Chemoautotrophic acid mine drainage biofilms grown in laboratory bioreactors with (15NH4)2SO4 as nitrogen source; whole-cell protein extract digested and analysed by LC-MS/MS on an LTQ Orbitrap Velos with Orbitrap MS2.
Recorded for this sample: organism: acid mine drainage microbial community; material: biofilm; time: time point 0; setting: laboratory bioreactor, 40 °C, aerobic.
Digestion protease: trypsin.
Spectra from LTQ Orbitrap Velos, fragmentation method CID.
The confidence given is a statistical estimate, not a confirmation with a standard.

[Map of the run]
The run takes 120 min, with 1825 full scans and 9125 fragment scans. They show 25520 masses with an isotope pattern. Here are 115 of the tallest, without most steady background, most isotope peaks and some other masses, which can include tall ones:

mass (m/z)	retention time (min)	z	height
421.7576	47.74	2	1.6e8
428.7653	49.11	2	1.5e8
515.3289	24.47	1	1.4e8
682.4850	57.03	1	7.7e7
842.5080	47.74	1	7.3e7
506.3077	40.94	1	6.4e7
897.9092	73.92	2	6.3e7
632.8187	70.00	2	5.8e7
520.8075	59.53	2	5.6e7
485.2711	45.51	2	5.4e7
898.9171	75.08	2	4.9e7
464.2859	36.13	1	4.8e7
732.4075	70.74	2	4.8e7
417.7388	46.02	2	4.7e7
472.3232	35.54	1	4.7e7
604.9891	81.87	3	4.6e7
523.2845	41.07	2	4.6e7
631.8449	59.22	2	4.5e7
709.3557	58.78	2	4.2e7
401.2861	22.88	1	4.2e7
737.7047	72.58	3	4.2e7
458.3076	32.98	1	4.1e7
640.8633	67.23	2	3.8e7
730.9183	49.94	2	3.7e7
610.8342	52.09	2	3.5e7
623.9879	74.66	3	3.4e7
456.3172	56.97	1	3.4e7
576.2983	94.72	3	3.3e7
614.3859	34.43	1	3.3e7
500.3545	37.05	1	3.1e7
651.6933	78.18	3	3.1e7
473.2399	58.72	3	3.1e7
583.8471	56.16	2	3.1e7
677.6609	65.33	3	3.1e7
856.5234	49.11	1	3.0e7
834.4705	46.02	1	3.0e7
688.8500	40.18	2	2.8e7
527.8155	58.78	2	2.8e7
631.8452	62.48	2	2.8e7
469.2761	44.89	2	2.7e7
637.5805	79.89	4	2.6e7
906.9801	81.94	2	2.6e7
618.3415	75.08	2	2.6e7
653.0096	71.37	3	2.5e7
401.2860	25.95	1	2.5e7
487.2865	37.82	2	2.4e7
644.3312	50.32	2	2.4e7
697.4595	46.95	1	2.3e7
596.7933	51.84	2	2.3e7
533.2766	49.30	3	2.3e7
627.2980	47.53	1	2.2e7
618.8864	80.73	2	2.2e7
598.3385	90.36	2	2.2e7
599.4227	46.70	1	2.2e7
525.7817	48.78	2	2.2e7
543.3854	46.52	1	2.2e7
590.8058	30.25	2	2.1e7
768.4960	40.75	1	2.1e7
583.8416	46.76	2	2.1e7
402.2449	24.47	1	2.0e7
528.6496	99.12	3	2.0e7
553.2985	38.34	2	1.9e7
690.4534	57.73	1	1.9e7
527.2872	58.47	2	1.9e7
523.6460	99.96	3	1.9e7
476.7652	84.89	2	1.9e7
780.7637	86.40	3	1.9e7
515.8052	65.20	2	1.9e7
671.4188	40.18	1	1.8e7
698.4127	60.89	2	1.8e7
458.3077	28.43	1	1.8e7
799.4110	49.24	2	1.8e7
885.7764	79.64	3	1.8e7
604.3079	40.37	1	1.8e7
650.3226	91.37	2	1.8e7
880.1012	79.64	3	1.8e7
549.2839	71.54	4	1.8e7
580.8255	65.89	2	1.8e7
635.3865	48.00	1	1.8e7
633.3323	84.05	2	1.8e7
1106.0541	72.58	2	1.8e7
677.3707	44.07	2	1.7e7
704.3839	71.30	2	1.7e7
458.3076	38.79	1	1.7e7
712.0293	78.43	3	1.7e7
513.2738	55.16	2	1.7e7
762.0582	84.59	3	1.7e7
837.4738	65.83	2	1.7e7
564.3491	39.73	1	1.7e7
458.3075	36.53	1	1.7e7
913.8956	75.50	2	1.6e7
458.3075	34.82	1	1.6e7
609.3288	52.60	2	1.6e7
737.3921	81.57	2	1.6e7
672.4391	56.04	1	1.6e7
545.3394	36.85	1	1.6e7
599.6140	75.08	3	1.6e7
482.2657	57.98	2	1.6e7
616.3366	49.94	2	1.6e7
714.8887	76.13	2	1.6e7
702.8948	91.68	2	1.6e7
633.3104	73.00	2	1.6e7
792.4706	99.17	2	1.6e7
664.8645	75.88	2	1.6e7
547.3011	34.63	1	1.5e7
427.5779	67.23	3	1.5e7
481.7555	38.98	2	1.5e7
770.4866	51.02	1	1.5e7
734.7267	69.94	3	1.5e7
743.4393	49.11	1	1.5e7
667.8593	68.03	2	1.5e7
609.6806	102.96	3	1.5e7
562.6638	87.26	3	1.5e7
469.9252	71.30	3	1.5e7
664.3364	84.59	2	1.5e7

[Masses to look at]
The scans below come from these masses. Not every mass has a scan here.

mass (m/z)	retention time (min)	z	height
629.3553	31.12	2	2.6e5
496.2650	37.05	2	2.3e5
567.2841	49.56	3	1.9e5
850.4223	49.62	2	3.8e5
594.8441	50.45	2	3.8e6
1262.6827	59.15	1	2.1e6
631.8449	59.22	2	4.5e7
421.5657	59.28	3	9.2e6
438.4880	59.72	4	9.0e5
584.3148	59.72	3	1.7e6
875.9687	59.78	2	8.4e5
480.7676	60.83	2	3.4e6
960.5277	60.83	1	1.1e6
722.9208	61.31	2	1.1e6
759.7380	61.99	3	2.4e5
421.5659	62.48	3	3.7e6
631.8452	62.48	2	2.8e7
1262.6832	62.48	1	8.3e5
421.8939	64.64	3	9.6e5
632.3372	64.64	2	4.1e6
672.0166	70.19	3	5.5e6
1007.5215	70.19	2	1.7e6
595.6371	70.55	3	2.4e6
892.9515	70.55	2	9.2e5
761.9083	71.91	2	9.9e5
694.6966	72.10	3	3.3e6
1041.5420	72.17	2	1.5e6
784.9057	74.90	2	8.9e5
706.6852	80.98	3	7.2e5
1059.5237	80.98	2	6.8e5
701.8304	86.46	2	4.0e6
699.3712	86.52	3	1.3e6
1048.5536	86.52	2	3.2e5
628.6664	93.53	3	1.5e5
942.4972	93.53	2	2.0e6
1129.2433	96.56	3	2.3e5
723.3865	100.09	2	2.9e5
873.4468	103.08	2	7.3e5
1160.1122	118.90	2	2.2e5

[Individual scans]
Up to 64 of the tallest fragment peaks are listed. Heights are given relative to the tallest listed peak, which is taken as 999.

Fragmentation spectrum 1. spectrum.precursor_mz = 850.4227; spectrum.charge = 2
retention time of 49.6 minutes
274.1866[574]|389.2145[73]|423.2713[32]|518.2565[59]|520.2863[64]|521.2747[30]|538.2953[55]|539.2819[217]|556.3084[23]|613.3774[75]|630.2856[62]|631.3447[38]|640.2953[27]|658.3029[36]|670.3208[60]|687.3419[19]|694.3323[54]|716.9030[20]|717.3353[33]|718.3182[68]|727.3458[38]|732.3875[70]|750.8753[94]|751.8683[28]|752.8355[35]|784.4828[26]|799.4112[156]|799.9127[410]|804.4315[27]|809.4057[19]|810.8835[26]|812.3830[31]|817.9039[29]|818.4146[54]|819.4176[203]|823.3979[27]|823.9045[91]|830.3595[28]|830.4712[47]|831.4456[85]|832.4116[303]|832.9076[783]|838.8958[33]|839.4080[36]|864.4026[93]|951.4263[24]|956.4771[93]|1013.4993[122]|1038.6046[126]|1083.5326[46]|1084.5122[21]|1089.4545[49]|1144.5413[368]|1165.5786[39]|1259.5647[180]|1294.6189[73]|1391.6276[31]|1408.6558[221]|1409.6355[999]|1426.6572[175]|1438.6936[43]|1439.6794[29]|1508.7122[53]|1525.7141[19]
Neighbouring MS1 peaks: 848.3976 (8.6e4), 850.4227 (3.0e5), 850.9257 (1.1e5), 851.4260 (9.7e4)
Peak labels:
1409.6355 → b13-NH3
274.1866 → y2
1144.5413 → y10
1408.6558 → b13-H2O
539.2819 → b5-NH3
819.4176 → y7
1259.5647 → y11
1426.6572 → b13
1013.4993 → y9
750.8753 → y13 2+
864.4026 → b8-NH3
956.4771 → y8
389.2145 → y3
732.3875 → y6
630.2856 → y11 2+
670.3208 → b6-NH3
518.2565 → y4
538.2953 → b5-H2O
694.3323 → y12 2+
1508.7122 → b14-NH3
727.3458 → b7-NH3
631.3447 → y5
423.2713 → b4-H2O
951.4263 → b9-NH3
556.3084 → b5
687.3419 → b6
1525.7141 → b14
What it could be:
  QALKDMGHSTIEDVR (firm, 99%)

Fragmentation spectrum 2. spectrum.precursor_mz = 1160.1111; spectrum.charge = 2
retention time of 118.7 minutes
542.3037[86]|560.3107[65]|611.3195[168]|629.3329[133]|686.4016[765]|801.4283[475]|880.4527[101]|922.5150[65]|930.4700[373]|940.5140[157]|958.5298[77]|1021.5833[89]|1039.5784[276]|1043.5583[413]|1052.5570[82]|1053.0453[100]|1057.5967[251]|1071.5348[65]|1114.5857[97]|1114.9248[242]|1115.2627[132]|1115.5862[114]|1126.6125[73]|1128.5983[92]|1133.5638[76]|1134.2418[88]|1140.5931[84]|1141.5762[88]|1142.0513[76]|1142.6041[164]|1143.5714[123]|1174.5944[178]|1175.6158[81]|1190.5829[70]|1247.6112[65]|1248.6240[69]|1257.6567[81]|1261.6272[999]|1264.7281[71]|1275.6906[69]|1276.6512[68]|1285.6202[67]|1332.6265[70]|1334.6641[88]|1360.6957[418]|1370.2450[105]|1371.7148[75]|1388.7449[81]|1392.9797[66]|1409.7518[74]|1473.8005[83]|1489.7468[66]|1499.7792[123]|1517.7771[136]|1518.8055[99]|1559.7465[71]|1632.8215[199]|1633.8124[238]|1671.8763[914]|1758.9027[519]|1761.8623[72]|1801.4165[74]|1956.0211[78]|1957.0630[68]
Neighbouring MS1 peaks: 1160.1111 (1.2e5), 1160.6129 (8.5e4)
Peak labels:
1261.6272 → y11
1671.8763 → y15
686.4016 → y6
1758.9027 → y16
801.4283 → y7
1360.6957 → y12
1043.5583 → y9
930.4700 → y8
1039.5784 → b10-H2O
1057.5967 → b10
1633.8124 → b15 M+1
1632.8215 → b15
1174.5944 → y10
940.5140 → b9-H2O
1517.7771 → b14
629.3329 → b6-H2O
1499.7792 → b14-H2O
542.3037 → b5-H2O
1473.8005 → y13
1052.5570 → y19 2+
1257.6567 → b12-H2O
1388.7449 → b13
1956.0211 → b18
958.5298 → b9
1126.6125 → b11-H2O
560.3107 → b5
What it could be:
  ITMTLSPTLVSMLEDPLLMGR picked at isotope +1 (firm, 99%)

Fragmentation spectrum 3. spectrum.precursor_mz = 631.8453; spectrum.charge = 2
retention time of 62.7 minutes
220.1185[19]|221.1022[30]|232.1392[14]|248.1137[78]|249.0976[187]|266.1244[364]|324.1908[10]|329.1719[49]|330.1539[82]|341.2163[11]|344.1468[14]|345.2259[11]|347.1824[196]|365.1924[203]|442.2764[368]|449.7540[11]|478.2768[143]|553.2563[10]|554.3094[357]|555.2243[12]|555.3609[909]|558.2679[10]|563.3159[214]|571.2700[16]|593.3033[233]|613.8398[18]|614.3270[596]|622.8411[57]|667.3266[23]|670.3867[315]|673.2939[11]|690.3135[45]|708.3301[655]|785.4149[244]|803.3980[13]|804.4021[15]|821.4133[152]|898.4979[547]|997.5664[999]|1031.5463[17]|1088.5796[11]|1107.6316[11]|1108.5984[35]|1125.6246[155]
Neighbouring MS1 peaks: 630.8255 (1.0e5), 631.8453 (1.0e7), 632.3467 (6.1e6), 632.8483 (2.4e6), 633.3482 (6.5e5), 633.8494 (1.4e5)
Peak labels:
997.5664 → y9
555.3609 → y5
708.3301 → b6
898.4979 → y8
442.2764 → y4
266.1244 → b2
554.3094 → y10-H2O 2+
670.3867 → y6
785.4149 → y7
593.3033 → b5
563.3159 → y10 2+
365.1924 → b3
347.1824 → b3-H2O
249.0976 → b2-NH3
1125.6246 → y10
821.4133 → b7
478.2768 → b4
248.1137 → b2-H2O
622.8411 → precursor-H2O 2+
690.3135 → b6-H2O
1108.5984 → y10-NH3
1031.5463 → b9
344.1468 → int IN(+0.98)D
232.1392 → y2
803.3980 → b7-H2O
345.2259 → y3
449.7540 → y8 2+
1088.5796 → b10
341.2163 → int QVI
What it could be:
  HQVIN(+0.98)DLPLGR (firm, 99%)

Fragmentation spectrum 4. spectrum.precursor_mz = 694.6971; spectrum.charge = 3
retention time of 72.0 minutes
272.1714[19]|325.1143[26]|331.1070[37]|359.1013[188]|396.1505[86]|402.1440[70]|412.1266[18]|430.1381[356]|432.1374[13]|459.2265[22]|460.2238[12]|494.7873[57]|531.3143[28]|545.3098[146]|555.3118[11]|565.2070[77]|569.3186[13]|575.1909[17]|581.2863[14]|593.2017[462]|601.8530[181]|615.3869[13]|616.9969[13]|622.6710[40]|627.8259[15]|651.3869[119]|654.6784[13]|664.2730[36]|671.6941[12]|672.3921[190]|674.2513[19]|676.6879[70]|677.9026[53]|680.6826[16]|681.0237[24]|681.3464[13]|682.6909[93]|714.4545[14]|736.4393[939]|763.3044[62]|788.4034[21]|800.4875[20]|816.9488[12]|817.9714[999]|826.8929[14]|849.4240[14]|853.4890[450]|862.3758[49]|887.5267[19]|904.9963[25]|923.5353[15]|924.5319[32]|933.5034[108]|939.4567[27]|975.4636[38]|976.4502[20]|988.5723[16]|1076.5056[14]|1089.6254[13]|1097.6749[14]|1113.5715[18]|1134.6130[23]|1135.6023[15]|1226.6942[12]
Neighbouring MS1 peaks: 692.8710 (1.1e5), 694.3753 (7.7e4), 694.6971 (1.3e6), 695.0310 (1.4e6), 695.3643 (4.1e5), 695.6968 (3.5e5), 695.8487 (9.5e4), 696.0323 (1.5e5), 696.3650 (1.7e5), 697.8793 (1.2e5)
Peak labels:
817.9714 → y15 2+
736.4393 → y14 2+
593.2017 → b6-H2O
853.4890 → y16 2+
430.1381 → b5-H2O
672.3921 → y6
359.1013 → b4-H2O
601.8530 → y11 2+
545.3098 → y10 2+
651.3869 → y12 2+
933.5034 → y18 2+
763.3044 → b8-H2O
494.7873 → y9 2+
677.9026 → y13-H2O 2+
862.3758 → b9-H2O
622.6710 → y18 3+
975.4636 → b10-H2O
904.9963 → y17 2+
800.4875 → y7
887.5267 → y8
988.5723 → y9
1076.5056 → b11-H2O
What it could be:
  ESGCAYVAVLTTSKPSLVEK (firm, 99%)

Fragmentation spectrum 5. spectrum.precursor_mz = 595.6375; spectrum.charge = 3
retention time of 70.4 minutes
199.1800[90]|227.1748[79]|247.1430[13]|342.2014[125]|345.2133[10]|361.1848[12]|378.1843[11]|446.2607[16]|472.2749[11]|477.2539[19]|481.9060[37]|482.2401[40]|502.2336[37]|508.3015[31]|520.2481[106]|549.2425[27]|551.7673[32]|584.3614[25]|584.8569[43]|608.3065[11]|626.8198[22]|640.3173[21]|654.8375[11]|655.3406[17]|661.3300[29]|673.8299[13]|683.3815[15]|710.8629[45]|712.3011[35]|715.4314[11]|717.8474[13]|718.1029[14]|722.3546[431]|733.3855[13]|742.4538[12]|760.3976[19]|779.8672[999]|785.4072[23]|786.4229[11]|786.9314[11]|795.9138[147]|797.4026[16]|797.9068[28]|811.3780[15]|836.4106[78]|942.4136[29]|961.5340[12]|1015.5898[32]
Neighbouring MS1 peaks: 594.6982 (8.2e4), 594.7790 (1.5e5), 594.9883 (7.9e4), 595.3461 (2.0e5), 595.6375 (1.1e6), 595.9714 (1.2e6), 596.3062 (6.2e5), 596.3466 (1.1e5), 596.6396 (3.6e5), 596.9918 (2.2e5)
Peak labels:
779.8672 → y14 2+
722.3546 → y13 2+
342.2014 → b3
520.2481 → y14 3+
199.1800 → a2
227.1748 → b2
836.4106 → y15 2+
482.2401 → y13 3+ M+1
481.9060 → y13 3+
502.2336 → y9 2+
551.7673 → y10 2+
683.3815 → b6
673.8299 → y12 2+
608.3065 → y11 2+
What it could be:
  ILDPMIVGDEHYGVAR (good, 90%)

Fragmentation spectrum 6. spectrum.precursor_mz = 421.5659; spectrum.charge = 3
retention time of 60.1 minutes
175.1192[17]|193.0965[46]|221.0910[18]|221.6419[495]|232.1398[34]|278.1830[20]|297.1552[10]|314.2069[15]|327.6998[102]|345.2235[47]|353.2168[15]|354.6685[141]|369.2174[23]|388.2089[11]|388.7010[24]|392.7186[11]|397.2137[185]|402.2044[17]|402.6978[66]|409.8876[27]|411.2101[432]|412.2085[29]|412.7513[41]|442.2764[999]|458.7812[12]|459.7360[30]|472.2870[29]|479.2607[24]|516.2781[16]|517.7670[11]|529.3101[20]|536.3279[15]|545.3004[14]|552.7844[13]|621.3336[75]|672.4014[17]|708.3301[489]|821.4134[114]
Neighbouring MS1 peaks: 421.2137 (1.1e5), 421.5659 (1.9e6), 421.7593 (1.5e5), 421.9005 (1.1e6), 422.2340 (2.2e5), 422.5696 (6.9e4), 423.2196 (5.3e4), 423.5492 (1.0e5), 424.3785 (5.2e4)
Same neutral mass as scan 3, in a different charge state, but 3 min earlier. A modification may sit on another residue here, which would move the fragments between the two sites. The peaks in common include scan 3's b6, b7, y2, y3 and y4.
Peak labels:
442.2764 → y4
221.6419 → y4 2+
708.3301 → b6
411.2101 → b7 2+
354.6685 → b6 2+
821.4134 → b7
402.6978 → b7-NH3 2+
345.2235 → y3
232.1398 → y2
459.7360 → b8 2+
479.2607 → b4
278.1830 → y5 2+
402.2044 → b7-H2O 2+
175.1192 → y1
516.2781 → b9 2+
392.7186 → y7 2+
297.1552 → b5 2+
What it could be:
  HQ(+0.98)VINDLPLGR (good, 95%)

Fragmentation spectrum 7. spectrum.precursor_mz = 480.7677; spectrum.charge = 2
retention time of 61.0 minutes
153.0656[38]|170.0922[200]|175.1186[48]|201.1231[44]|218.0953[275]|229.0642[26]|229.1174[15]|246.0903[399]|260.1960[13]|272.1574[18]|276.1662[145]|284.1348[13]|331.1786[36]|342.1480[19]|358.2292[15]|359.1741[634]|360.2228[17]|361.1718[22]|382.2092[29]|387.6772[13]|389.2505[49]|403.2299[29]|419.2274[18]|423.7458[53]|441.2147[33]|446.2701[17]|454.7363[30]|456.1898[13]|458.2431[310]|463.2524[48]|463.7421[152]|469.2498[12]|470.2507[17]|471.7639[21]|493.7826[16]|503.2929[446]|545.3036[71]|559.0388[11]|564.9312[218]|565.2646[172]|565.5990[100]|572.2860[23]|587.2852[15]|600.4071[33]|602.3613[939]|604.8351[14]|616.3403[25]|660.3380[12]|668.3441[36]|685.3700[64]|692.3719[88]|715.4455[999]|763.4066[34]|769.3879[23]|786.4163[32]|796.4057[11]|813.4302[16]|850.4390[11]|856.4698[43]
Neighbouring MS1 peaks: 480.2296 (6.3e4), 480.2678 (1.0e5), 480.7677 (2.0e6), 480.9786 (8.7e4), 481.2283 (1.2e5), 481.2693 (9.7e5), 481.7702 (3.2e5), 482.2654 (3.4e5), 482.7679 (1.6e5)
Peak labels:
715.4455 → y6
602.3613 → y5
359.1741 → b3
503.2929 → y4
246.0903 → b2
458.2431 → b4
218.0953 → a2
276.1662 → y2
685.3700 → b6
423.7458 → y7 2+
389.2505 → y3
175.1186 → y1
668.3441 → b6-NH3
331.1786 → a3
441.2147 → b4-NH3
786.4163 → b7
229.0642 → b2-NH3
769.3879 → b7-NH3
572.2860 → b5
471.7639 → precursor-H2O 2+
342.1480 → b3-NH3
358.2292 → y6 2+
What it could be:
  NMLVNITR (firm, 99%)

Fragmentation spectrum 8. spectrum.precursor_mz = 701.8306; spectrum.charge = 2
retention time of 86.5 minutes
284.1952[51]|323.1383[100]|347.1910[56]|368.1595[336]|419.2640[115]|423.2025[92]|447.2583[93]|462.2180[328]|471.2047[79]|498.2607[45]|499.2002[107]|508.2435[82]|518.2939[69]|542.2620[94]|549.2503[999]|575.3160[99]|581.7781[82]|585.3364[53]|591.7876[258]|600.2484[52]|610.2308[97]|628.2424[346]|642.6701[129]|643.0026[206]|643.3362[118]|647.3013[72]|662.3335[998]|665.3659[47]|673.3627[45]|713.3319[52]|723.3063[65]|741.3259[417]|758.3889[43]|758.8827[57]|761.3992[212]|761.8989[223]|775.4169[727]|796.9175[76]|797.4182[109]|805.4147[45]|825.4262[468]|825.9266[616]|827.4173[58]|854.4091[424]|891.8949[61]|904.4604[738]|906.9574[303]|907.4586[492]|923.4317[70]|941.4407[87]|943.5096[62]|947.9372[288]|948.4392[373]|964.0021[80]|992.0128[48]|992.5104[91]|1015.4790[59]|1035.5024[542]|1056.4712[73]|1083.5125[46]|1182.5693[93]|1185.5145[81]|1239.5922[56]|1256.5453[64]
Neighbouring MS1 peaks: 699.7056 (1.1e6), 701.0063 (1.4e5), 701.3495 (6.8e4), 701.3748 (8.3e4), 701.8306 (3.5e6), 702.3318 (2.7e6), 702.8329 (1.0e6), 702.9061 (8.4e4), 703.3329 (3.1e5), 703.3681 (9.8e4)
Peak labels:
549.2503 → y5
662.3335 → y6
904.4604 → y8
775.4169 → y7
1035.5024 → y9
854.4091 → b7
741.3259 → b6
628.2424 → b5
368.1595 → b3
462.2180 → y4
591.7876 → y10 2+
499.2002 → b4
610.2308 → b5-H2O
1182.5693 → y10
941.4407 → b8
1185.5145 → b10
471.2047 → a4
1056.4712 → b9
923.4317 → b8-H2O
1256.5453 → b11
1239.5922 → y11
347.1910 → y3
713.3319 → a6
600.2484 → a5
758.3889 → y7-NH3
What it could be:
  YGFMEIISDEAK (firm, 99%)

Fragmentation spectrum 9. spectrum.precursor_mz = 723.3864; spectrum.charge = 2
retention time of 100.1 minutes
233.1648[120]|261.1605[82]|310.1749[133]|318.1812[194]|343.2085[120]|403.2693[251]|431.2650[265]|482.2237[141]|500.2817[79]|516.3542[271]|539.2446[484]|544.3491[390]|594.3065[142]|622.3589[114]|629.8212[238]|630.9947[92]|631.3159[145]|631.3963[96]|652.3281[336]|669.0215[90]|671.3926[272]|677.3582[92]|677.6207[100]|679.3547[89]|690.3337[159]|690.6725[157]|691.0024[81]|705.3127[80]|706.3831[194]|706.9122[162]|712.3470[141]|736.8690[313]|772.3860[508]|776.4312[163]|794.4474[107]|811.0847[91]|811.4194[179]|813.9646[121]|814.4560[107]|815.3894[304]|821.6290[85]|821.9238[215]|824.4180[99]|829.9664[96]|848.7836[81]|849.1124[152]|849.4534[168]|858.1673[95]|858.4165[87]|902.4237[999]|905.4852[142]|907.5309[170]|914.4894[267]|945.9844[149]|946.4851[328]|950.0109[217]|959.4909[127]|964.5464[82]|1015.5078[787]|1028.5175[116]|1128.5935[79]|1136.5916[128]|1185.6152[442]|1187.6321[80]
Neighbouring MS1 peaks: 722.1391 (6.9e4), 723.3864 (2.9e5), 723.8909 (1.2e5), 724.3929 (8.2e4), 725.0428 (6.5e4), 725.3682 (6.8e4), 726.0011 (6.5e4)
Peak labels:
902.4237 → y8
1015.5078 → y9
539.2446 → y5
1185.6152 → y11
544.3491 → b5
652.3281 → y6
815.3894 → y7
516.3542 → a5
431.2650 → b4
403.2693 → a4
318.1812 → b3
907.5309 → b8
776.4312 → b7-H2O
482.2237 → y4
310.1749 → y2
1136.5916 → b11
233.1648 → a2
794.4474 → b7
261.1605 → b2
964.5464 → b9
1128.5935 → y10
What it could be:
  FLGLLSYIGGDYK (firm, 99%)

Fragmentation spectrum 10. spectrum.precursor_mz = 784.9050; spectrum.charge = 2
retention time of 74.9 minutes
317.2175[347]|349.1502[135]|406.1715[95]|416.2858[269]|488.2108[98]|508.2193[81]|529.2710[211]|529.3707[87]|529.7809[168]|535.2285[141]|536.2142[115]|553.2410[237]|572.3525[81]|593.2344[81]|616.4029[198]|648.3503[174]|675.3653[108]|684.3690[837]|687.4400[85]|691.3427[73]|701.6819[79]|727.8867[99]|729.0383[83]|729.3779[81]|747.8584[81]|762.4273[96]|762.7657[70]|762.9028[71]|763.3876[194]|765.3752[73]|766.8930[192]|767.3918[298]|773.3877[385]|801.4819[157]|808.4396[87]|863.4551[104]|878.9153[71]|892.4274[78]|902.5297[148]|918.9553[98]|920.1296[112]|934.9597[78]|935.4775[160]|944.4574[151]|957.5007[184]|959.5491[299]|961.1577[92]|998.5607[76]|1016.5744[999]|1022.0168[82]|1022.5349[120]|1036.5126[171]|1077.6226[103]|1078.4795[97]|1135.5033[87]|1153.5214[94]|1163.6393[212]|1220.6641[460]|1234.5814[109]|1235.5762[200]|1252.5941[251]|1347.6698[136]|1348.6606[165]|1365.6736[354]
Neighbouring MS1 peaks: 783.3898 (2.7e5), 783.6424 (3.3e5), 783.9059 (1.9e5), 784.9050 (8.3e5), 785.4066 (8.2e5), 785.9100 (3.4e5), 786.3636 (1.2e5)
Peak labels:
1016.5744 → y11
684.3690 → y14 2+
1220.6641 → y13
1365.6736 → b14
317.2175 → y3
959.5491 → y10
416.2858 → y4
1252.5941 → b13
553.2410 → b5
1163.6393 → y12
1235.5762 → b13-NH3
616.4029 → y6
1348.6606 → b14-NH3
801.4819 → y8
902.5297 → y9
535.2285 → b5-H2O
1347.6698 → b14-H2O
349.1502 → b3
536.2142 → b5-NH3
1234.5814 → b13-H2O
675.3653 → y14-H2O 2+
727.8867 → y15 2+
406.1715 → b4
1153.5214 → b12
529.3707 → y5
687.4400 → y7
593.2344 → b6-NH3
998.5607 → y11-H2O
What it could be:
  NSFGFGGTNASLVIGK (firm, 99%)

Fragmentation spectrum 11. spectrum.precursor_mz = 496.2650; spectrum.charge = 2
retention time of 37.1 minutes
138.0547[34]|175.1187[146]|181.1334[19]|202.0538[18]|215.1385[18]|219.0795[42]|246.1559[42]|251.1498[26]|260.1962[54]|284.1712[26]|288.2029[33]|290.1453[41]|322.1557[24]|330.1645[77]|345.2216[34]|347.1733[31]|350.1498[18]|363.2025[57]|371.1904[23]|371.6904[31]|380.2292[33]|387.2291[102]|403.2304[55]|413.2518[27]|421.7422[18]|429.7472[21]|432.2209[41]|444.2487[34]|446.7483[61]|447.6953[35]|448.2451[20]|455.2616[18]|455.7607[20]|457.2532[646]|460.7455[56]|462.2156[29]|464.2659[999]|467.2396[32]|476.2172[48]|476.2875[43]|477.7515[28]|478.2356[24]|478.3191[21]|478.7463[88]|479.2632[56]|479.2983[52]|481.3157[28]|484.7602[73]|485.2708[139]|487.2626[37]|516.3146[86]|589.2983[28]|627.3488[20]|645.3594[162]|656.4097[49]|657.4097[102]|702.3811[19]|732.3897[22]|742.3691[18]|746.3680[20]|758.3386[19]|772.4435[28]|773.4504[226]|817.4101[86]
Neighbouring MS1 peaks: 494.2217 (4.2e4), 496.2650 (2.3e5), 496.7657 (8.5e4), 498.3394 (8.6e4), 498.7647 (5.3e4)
Peak labels:
464.2659 → precursor-CH4SO 2+
773.4504 → y6
645.3594 → y5
175.1187 → y1
387.2291 → y6 2+
516.3146 → y4
817.4101 → b7
460.7455 → y7 2+
403.2304 → y3
476.2172 → b4
219.0795 → b2
290.1453 → y2
487.2626 → precursor-H2O 2+
347.1733 → b3
589.2983 → b5
627.3488 → y5-H2O
702.3811 → b6
What it could be:
  AM(+15.99)KELLDR (firm, 99%)

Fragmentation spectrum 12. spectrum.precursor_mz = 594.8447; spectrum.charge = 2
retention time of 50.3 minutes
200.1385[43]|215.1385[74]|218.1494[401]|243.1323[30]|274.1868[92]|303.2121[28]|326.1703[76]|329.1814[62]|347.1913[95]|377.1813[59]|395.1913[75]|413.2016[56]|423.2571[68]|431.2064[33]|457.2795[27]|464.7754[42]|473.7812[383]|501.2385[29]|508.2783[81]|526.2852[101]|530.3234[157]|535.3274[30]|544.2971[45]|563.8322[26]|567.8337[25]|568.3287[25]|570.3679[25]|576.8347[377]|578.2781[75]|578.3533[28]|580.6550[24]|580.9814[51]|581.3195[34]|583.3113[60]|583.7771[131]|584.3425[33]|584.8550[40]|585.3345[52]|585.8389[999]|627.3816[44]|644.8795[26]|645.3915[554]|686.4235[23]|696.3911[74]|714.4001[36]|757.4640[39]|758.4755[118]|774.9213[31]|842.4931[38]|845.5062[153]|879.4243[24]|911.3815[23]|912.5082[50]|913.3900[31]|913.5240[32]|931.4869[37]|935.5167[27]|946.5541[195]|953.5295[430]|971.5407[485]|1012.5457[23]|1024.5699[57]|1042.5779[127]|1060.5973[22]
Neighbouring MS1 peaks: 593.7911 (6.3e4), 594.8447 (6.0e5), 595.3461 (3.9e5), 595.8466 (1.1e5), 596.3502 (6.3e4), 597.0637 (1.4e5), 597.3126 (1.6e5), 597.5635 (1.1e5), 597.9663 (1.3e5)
Peak labels:
585.8389 → precursor-H2O 2+
645.3915 → y6
971.5407 → b9
953.5295 → b9-H2O
218.1494 → y2
473.7812 → y9 2+
946.5541 → y9
530.3234 → y10 2+
845.5062 → y8
1042.5779 → b10
758.4755 → y7
526.2852 → b5-H2O
347.1913 → y3
326.1703 → b3-H2O
215.1385 → a2
696.3911 → b7-H2O
423.2571 → y8 2+
329.1814 → y3-H2O
583.3113 → b6-H2O
1024.5699 → b10-H2O
413.2016 → b4-H2O
544.2971 → b5
627.3816 → y6-H2O
200.1385 → y2-H2O
464.7754 → y9-H2O 2+
842.4931 → b8
714.4001 → b7
243.1323 → b2
457.2795 → y4-H2O
What it could be:
  ELTSLGLKEAK (tentative, 50%)
  EITSLGLKEAK (tentative, 50%)

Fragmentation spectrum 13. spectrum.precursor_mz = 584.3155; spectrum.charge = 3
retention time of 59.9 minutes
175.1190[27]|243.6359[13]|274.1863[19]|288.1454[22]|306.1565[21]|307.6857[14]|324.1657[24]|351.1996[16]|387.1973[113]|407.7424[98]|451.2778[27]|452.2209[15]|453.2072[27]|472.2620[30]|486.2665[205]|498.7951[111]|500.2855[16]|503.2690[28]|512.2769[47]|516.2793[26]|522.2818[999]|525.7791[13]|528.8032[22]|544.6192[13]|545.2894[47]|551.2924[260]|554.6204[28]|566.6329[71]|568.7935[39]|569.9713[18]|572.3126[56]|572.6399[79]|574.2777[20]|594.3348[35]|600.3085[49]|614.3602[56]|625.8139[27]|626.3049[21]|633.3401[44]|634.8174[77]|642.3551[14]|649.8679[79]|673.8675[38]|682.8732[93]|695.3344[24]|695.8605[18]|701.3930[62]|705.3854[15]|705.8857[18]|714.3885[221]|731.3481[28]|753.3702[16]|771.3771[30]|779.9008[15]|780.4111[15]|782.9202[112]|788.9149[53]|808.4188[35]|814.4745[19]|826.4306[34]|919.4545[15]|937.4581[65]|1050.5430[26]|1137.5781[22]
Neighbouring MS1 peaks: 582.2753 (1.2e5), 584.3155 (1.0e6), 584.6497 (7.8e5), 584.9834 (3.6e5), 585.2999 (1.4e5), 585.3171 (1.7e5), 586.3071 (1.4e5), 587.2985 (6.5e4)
Peak labels:
522.2818 → y13 3+
551.2924 → y14 3+
714.3885 → y12 2+
486.2665 → y4
387.1973 → y3
782.9202 → y13 2+
407.7424 → y7 2+
682.8732 → b12 2+
649.8679 → y11 2+
937.4581 → b8
701.3930 → y6
614.3602 → y5
788.9149 → b14 2+
633.3401 → b11 2+
673.8675 → b12-H2O 2+
808.4188 → b7
826.4306 → y14 2+
472.2620 → y8 2+
453.2072 → b4
175.1190 → y1
1050.5430 → b9
324.1657 → b3
695.3344 → b6
1137.5781 → b10
528.8032 → y9 2+
306.1565 → b3-H2O
814.4745 → y7
705.8857 → y12-H2O 2+ M+1
351.1996 → y6 2+
705.3854 → y12-H2O 2+
919.4545 → b8-H2O
779.9008 → b14-H2O 2+
307.6857 → y5 2+
243.6359 → y4 2+
525.7791 → b9 2+
What it could be:
  VSHQ(+0.98)ELIELSKVPDR (firm, 99%)

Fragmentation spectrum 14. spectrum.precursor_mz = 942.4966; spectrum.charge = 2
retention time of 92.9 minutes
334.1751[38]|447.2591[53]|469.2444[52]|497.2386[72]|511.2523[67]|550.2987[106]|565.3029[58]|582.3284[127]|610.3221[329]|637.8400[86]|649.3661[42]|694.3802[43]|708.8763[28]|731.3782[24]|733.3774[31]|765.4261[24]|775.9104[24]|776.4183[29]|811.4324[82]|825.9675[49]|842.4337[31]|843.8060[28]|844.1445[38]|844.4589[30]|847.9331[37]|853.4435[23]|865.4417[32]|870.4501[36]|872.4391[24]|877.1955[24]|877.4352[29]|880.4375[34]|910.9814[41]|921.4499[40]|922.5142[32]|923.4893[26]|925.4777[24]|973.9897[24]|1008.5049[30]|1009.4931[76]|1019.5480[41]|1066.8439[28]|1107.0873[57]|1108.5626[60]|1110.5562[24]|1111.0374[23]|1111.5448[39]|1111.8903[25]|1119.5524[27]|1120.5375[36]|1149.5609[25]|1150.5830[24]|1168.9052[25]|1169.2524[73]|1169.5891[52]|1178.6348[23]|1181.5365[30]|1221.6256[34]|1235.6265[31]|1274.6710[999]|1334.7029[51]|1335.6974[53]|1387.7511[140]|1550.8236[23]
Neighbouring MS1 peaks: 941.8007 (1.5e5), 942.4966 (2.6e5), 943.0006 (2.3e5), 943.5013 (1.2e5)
Peak labels:
1274.6710 → y11
610.3221 → b5
1387.7511 → y12
582.3284 → a5
550.2987 → y4
637.8400 → y11 2+
811.4324 → y14 2+
497.2386 → b4
447.2591 → int VAYL
1335.6974 → b12 M+1
469.2444 → a4
1334.7029 → b12
694.3802 → y12 2+
649.3661 → y5
1019.5480 → y8
334.1751 → b3
865.4417 → b8
1235.6265 → b11
776.4183 → y13 2+ M+1
775.9104 → y13 2+
1550.8236 → y13
What it could be:
  YVAYLPSAQEIVFLN(+0.98)R (good, 85%)

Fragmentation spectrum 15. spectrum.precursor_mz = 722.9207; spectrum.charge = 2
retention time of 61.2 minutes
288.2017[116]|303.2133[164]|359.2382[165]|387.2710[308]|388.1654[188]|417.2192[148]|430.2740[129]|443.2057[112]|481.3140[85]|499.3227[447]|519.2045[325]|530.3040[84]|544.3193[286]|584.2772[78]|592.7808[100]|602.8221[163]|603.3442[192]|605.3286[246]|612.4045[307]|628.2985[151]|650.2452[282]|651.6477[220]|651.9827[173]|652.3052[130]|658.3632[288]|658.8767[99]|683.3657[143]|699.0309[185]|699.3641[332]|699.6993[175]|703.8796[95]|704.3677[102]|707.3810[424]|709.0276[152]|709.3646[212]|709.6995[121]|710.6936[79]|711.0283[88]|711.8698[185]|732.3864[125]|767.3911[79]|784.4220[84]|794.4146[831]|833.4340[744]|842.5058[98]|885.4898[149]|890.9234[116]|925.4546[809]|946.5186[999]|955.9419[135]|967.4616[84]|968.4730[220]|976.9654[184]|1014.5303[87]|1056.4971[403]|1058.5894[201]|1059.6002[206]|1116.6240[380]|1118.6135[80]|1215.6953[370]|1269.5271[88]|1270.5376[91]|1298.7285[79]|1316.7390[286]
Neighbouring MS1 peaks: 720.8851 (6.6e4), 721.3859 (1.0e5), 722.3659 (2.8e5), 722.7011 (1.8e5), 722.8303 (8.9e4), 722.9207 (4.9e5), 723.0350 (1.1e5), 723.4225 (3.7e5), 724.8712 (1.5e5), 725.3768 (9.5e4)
Peak labels:
946.5186 → y8
833.4340 → y7
499.3227 → b5
1116.6240 → y10
1215.6953 → y11
387.2710 → y3
612.4045 → b6
1316.7390 → y12
1059.6002 → y9
603.3442 → y5
417.2192 → y7 2+
732.3864 → y6
658.8767 → y12 2+
481.3140 → b5-H2O
530.3040 → y9 2+
1298.7285 → y12-H2O
What it could be:
  KTVGIITETDIVR (tentative, 60%)
  KTVGIITETDLVR (tentative, 40%)

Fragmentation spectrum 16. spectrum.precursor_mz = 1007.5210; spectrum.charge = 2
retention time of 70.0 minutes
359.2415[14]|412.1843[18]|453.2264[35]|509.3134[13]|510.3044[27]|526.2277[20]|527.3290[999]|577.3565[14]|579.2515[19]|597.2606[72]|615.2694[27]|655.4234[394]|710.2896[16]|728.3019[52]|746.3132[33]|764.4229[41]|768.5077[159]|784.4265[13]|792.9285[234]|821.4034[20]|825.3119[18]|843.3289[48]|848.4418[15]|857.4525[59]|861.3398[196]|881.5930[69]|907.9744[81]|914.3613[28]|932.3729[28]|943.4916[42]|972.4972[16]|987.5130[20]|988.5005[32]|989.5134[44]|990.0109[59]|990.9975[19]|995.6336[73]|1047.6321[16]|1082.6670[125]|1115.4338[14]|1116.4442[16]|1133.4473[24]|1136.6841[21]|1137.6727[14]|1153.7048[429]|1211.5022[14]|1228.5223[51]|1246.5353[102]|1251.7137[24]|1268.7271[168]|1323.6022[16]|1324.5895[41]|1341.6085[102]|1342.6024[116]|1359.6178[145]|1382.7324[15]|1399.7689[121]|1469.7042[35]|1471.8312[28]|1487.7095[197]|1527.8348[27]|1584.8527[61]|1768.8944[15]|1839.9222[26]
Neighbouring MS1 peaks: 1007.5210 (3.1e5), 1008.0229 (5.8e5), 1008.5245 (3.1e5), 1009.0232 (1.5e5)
Peak labels:
527.3290 → y5
1153.7048 → y11
655.4234 → y6
792.9285 → y16 2+
1487.7095 → b16
861.3398 → b10
1268.7271 → y12
768.5077 → y7
1359.6178 → b15
1082.6670 → y10
1399.7689 → y13
1342.6024 → b15-NH3
1341.6085 → b15-H2O
1246.5353 → b14
907.9744 → y18 2+
995.6336 → y9
597.2606 → b8-H2O
881.5930 → y8
1584.8527 → y16
857.4525 → y17 2+
728.3019 → b9-H2O
1228.5223 → b14-H2O
843.3289 → b10-H2O
943.4916 → y19 2+
764.4229 → y15 2+
1469.7042 → b16-H2O
746.3132 → b9
914.3613 → b11-H2O
932.3729 → b11
1527.8348 → y15
510.3044 → y5-NH3
615.2694 → b8
1839.9222 → b20
1133.4473 → b13
1251.7137 → y12-NH3
1136.6841 → y11-NH3
526.2277 → b7-H2O
412.1843 → b5-H2O
1116.4442 → b13-H2O M+1
848.4418 → y17-H2O 2+
1382.7324 → y13-NH3
1768.8944 → b19
577.3565 → y11 2+
359.2415 → y3
1115.4338 → b13-H2O
What it could be:
  AGATEGGAMDASNLLKPALAR (firm, 99%)

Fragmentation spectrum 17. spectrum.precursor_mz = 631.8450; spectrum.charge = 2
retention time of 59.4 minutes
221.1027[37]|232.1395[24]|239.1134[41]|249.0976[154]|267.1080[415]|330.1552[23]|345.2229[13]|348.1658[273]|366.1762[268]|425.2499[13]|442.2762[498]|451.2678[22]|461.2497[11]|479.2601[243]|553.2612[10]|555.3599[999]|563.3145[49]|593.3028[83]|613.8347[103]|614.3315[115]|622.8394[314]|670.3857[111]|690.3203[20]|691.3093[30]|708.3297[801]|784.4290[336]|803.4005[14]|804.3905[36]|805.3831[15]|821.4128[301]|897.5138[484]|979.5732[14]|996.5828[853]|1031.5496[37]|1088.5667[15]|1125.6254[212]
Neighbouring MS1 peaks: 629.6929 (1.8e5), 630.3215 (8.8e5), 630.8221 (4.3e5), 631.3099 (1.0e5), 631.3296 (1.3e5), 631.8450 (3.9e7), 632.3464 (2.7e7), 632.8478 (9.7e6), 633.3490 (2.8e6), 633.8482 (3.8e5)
The same neutral mass as scan 6, at another charge. The peaks in common include scan 6's b4, b6, b7, y2, y3 and y4.
Peak labels:
555.3599 → y5
996.5828 → y9
708.3297 → b6
442.2762 → y4
897.5138 → y8
267.1080 → b2
784.4290 → y7
622.8394 → precursor-H2O 2+
821.4128 → b7
348.1658 → b3-H2O
366.1762 → b3
479.2601 → b4
1125.6254 → y10
249.0976 → b2-H2O
670.3857 → y6
593.3028 → b5
563.3145 → y10 2+
239.1134 → a2
1031.5496 → b9
804.3905 → b7-NH3
691.3093 → b6-NH3
232.1395 → y2
451.2678 → a4
690.3203 → b6-H2O
1088.5667 → b10
803.4005 → b7-H2O
425.2499 → y4-NH3
345.2229 → y3
461.2497 → b4-H2O
What it could be:
  HQ(+0.98)VINDLPLGR (firm, 99%)

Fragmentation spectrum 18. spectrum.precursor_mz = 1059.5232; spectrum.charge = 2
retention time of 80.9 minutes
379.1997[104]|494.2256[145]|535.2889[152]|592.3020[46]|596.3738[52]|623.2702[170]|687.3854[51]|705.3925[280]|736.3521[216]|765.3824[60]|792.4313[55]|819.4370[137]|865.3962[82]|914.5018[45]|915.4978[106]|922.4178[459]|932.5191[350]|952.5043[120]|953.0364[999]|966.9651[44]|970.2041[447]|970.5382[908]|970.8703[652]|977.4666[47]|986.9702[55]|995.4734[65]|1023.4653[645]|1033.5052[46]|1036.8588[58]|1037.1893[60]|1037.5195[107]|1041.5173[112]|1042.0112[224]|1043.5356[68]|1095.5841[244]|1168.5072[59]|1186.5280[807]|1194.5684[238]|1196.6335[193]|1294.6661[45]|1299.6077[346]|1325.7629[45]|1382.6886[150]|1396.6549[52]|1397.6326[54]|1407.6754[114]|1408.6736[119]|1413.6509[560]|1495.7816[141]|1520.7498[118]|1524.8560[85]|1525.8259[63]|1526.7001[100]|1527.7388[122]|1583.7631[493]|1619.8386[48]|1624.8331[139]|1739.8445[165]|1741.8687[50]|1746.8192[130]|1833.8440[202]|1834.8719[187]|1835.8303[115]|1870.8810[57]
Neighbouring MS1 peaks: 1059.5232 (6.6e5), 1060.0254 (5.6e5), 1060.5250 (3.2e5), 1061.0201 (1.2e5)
Peak labels:
1186.5280 → y10
1023.4653 → y9
1413.6509 → y12
1583.7631 → y14
922.4178 → y8
932.5191 → b9
1299.6077 → y11
705.3925 → b7
1095.5841 → b10
736.3521 → y6
1833.8440 → y16
1196.6335 → b11
623.2702 → y5
1739.8445 → b16
535.2889 → b5
1382.6886 → b13
494.2256 → y4
1495.7816 → b14
1624.8331 → b15
819.4370 → b8
1746.8192 → y15
915.4978 → b9-NH3
379.1997 → y3
865.3962 → y7
1168.5072 → y10-H2O
1870.8810 → b17
687.3854 → b7-H2O
977.4666 → b18-H2O 2+
592.3020 → b6
914.5018 → b9-H2O
966.9651 → y17 2+
What it could be:
  GKVSYGLNLYTGEIEDMTK (firm, 99%)

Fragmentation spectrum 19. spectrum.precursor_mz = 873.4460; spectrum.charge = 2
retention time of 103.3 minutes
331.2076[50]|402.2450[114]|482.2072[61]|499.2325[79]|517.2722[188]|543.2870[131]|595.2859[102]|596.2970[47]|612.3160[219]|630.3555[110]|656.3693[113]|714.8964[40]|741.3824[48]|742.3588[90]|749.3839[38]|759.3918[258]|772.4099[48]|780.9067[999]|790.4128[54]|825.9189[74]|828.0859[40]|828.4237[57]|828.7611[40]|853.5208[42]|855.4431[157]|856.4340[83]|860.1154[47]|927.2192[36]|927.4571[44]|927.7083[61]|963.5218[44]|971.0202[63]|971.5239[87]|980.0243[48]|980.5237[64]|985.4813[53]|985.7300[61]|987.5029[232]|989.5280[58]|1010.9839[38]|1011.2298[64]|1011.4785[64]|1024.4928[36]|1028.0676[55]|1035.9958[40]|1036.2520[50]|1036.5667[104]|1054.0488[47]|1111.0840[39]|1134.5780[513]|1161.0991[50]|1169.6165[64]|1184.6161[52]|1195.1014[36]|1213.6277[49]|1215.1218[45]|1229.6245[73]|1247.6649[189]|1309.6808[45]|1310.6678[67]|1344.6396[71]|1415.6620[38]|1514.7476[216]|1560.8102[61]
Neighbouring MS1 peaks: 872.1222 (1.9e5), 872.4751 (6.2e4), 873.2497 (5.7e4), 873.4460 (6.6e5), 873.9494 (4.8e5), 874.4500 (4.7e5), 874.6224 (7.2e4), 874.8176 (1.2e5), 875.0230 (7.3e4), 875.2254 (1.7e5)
Peak labels:
780.9067 → y14 2+
1134.5780 → y10
759.3918 → b7
987.5029 → b9
612.3160 → b6
1514.7476 → b14
1247.6649 → y11
517.2722 → y5
855.4431 → b8-NH3
402.2450 → y4
630.3555 → y6
595.2859 → b6-NH3
742.3588 → b7-NH3
499.2325 → b5
1229.6245 → b11
1344.6396 → b12
1560.8102 → y14
482.2072 → b5-NH3
331.2076 → y3
741.3824 → b7-H2O
What it could be:
  NAPCIIFIDEIDAVGR (firm, 99%)

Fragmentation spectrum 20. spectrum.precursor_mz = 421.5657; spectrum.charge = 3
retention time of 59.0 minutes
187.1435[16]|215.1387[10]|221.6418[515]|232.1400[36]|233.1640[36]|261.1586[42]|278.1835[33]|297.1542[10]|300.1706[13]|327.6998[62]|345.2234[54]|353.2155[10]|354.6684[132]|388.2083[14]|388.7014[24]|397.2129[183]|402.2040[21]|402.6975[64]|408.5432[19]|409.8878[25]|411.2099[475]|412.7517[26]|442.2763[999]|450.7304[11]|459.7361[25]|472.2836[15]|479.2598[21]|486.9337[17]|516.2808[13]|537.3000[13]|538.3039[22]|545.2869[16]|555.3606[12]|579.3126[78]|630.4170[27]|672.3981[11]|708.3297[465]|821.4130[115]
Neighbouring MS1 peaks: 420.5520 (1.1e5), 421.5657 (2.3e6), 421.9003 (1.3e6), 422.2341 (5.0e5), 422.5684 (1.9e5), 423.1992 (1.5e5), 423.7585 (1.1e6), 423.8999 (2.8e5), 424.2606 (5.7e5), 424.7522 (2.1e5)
The same neutral mass as scan 17, in a different charge state and at about the same time. The peaks in common include scan 17's b4, b6, b7, y2, y3, y4 and y5.
Peak labels:
442.2763 → y4
221.6418 → y4 2+
411.2099 → b7 2+
708.3297 → b6
354.6684 → b6 2+
821.4130 → b7
402.6975 → b7-NH3 2+
345.2234 → y3
232.1400 → y2
278.1835 → y5 2+
459.7361 → b8 2+
402.2040 → b7-H2O 2+
479.2598 → b4
516.2808 → b9 2+
555.3606 → y5
450.7304 → b8-H2O 2+
297.1542 → b5 2+
What it could be:
  HQ(+0.98)VINDLPLGR (good, 95%)

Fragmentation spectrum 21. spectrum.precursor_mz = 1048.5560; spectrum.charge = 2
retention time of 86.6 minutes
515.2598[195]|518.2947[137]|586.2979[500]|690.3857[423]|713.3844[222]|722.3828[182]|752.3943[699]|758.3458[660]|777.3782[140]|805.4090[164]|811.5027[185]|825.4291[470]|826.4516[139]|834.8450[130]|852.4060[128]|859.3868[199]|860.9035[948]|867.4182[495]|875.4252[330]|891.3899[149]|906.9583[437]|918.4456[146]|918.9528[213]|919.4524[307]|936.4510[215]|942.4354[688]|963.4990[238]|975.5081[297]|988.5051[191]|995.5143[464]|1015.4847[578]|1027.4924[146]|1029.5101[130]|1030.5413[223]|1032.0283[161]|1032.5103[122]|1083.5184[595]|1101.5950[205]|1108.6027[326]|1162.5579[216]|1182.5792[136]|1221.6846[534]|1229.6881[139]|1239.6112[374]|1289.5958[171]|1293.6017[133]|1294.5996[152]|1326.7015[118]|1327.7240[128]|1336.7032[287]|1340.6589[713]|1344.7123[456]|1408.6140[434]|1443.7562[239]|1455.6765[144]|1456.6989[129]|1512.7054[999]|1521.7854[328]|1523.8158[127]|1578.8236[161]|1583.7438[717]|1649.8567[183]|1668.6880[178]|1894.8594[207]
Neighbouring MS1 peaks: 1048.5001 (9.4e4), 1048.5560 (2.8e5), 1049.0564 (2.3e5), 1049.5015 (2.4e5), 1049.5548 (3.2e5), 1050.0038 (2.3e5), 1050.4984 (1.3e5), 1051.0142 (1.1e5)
Peak labels:
752.3943 → y7
1221.6846 → y11
867.4182 → y8
825.4291 → y16 2+
995.5143 → y9
1344.7123 → b13
906.9583 → y17 2+
875.4252 → b9
1521.7854 → y14
1108.6027 → y10
919.4524 → b18 2+ M+1
975.5081 → b19 2+
1336.7032 → y12
963.4990 → y18 2+
918.9528 → b18 2+
1101.5950 → b11
988.5051 → b10
1649.8567 → y16
1578.8236 → b15
1229.6881 → b12
518.2947 → y5
1326.7015 → b13-H2O
What it could be:
  LGLYGAGQDLLKDSFSGNIK (firm, 99%)

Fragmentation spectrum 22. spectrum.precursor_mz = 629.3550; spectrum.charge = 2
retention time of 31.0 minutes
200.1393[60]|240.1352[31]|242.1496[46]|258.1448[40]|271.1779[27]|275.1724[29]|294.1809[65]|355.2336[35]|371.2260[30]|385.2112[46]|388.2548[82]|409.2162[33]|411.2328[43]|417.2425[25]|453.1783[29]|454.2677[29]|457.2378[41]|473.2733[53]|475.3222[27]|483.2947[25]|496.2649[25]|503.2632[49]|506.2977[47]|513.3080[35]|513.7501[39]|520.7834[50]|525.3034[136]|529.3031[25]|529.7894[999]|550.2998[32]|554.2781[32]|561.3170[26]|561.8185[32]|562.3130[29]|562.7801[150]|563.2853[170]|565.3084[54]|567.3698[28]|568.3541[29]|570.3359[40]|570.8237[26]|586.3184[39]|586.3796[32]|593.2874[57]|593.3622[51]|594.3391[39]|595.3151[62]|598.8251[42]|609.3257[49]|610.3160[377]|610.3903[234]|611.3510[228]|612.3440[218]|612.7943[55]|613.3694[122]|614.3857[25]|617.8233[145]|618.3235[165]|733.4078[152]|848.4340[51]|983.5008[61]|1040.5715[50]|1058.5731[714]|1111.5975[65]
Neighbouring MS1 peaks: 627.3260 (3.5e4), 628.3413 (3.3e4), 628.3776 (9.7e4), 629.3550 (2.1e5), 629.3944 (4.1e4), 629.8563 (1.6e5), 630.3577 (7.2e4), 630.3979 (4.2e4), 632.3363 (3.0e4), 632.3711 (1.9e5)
Peak labels:
529.7894 → y9 2+
1058.5731 → y9
733.4078 → y6
525.3034 → b5
1111.5975 → b10
983.5008 → b9
200.1393 → b2
848.4340 → y7
520.7834 → y9-H2O 2+
1040.5715 → y9-H2O
454.2677 → int KPLD
475.3222 → y4
What it could be:
  AKPLDEETVKK (firm, 99%)

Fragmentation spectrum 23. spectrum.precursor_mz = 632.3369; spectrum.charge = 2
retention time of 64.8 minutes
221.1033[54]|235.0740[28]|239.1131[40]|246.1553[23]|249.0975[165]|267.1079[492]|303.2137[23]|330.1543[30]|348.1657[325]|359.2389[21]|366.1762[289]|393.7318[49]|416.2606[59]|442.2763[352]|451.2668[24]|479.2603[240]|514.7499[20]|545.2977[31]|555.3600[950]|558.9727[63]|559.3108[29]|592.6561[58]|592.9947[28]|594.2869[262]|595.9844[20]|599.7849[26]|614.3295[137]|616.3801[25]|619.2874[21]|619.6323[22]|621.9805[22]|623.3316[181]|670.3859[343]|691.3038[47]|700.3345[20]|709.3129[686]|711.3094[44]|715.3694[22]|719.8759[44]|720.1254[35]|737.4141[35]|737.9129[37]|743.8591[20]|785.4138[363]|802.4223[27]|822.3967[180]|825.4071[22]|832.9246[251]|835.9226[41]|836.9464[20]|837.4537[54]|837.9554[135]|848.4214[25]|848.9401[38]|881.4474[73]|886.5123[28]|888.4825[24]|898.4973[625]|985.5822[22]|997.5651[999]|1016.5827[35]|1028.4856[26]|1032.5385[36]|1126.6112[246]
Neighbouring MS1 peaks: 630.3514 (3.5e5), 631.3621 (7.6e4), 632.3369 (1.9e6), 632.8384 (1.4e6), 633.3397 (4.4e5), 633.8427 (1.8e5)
Relative to scan 3, this peptide measures about 0.98 Da heavier. The peaks in common include that scan's y4, y5, y6, y7, y8 and y9. Moved by the same mass: that scan's b2 to 267.1079, b3 to 366.1762, b4 to 479.2603, b5 to 594.2869, b6 to 709.3129.
Peak labels:
997.5651 → y9
555.3600 → y5
709.3129 → b6
898.4973 → y8
267.1079 → b2
785.4138 → y7
442.2763 → y4
670.3859 → y6
348.1657 → b3-H2O
366.1762 → b3
594.2869 → b5
1126.6112 → y10
479.2603 → b4
623.3316 → precursor-H2O 2+
822.3967 → b7
249.0975 → b2-H2O
691.3038 → b6-H2O
239.1131 → a2
1032.5385 → b9
451.2668 → a4
What it could be:
  HQ(+0.98)VIN(+0.98)DLPLGR (firm, 99%)

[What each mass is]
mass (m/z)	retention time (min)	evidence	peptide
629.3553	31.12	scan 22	AKPLDEETVKK
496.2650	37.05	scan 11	AM(+15.99)KELLDR
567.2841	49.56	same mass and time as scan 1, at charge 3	QALKDMGHSTIEDVR
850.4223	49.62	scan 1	QALKDMGHSTIEDVR
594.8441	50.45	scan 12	ELTSLGLKEAK (I or L uncertain)
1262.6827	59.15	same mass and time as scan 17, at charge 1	HQ(+0.98)VINDLPLGR
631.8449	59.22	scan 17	HQ(+0.98)VINDLPLGR
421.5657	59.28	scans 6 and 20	HQ(+0.98)VINDLPLGR
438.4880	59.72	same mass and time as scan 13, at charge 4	VSHQ(+0.98)ELIELSKVPDR
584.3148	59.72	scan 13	VSHQ(+0.98)ELIELSKVPDR
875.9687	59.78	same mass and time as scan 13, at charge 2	VSHQ(+0.98)ELIELSKVPDR
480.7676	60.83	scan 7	NMLVNITR
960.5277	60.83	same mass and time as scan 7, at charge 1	NMLVNITR
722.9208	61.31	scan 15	KTVGIITETDIVR (I or L uncertain)
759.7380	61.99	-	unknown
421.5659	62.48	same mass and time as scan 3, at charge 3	HQVIN(+0.98)DLPLGR
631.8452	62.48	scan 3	HQVIN(+0.98)DLPLGR
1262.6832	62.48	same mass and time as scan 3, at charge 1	HQVIN(+0.98)DLPLGR
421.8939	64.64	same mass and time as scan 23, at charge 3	HQ(+0.98)VIN(+0.98)DLPLGR
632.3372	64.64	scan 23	HQ(+0.98)VIN(+0.98)DLPLGR
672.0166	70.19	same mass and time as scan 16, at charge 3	AGATEGGAMDASNLLKPALAR
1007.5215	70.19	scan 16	AGATEGGAMDASNLLKPALAR
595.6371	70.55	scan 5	ILDPMIVGDEHYGVAR
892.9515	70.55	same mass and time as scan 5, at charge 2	ILDPMIVGDEHYGVAR
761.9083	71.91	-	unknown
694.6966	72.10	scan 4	ESGCAYVAVLTTSKPSLVEK
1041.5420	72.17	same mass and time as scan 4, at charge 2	ESGCAYVAVLTTSKPSLVEK
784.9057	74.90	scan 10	NSFGFGGTNASLVIGK
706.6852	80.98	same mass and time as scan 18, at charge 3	GKVSYGLNLYTGEIEDMTK
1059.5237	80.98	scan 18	GKVSYGLNLYTGEIEDMTK
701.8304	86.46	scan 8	YGFMEIISDEAK
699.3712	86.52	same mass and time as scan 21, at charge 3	LGLYGAGQDLLKDSFSGNIK
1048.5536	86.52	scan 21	LGLYGAGQDLLKDSFSGNIK
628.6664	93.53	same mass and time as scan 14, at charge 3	YVAYLPSAQEIVFLN(+0.98)R
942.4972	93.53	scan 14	YVAYLPSAQEIVFLN(+0.98)R
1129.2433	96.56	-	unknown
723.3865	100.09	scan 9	FLGLLSYIGGDYK
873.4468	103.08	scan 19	NAPCIIFIDEIDAVGR
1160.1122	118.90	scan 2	ITMTLSPTLVSMLEDPLLMGR picked at isotope +1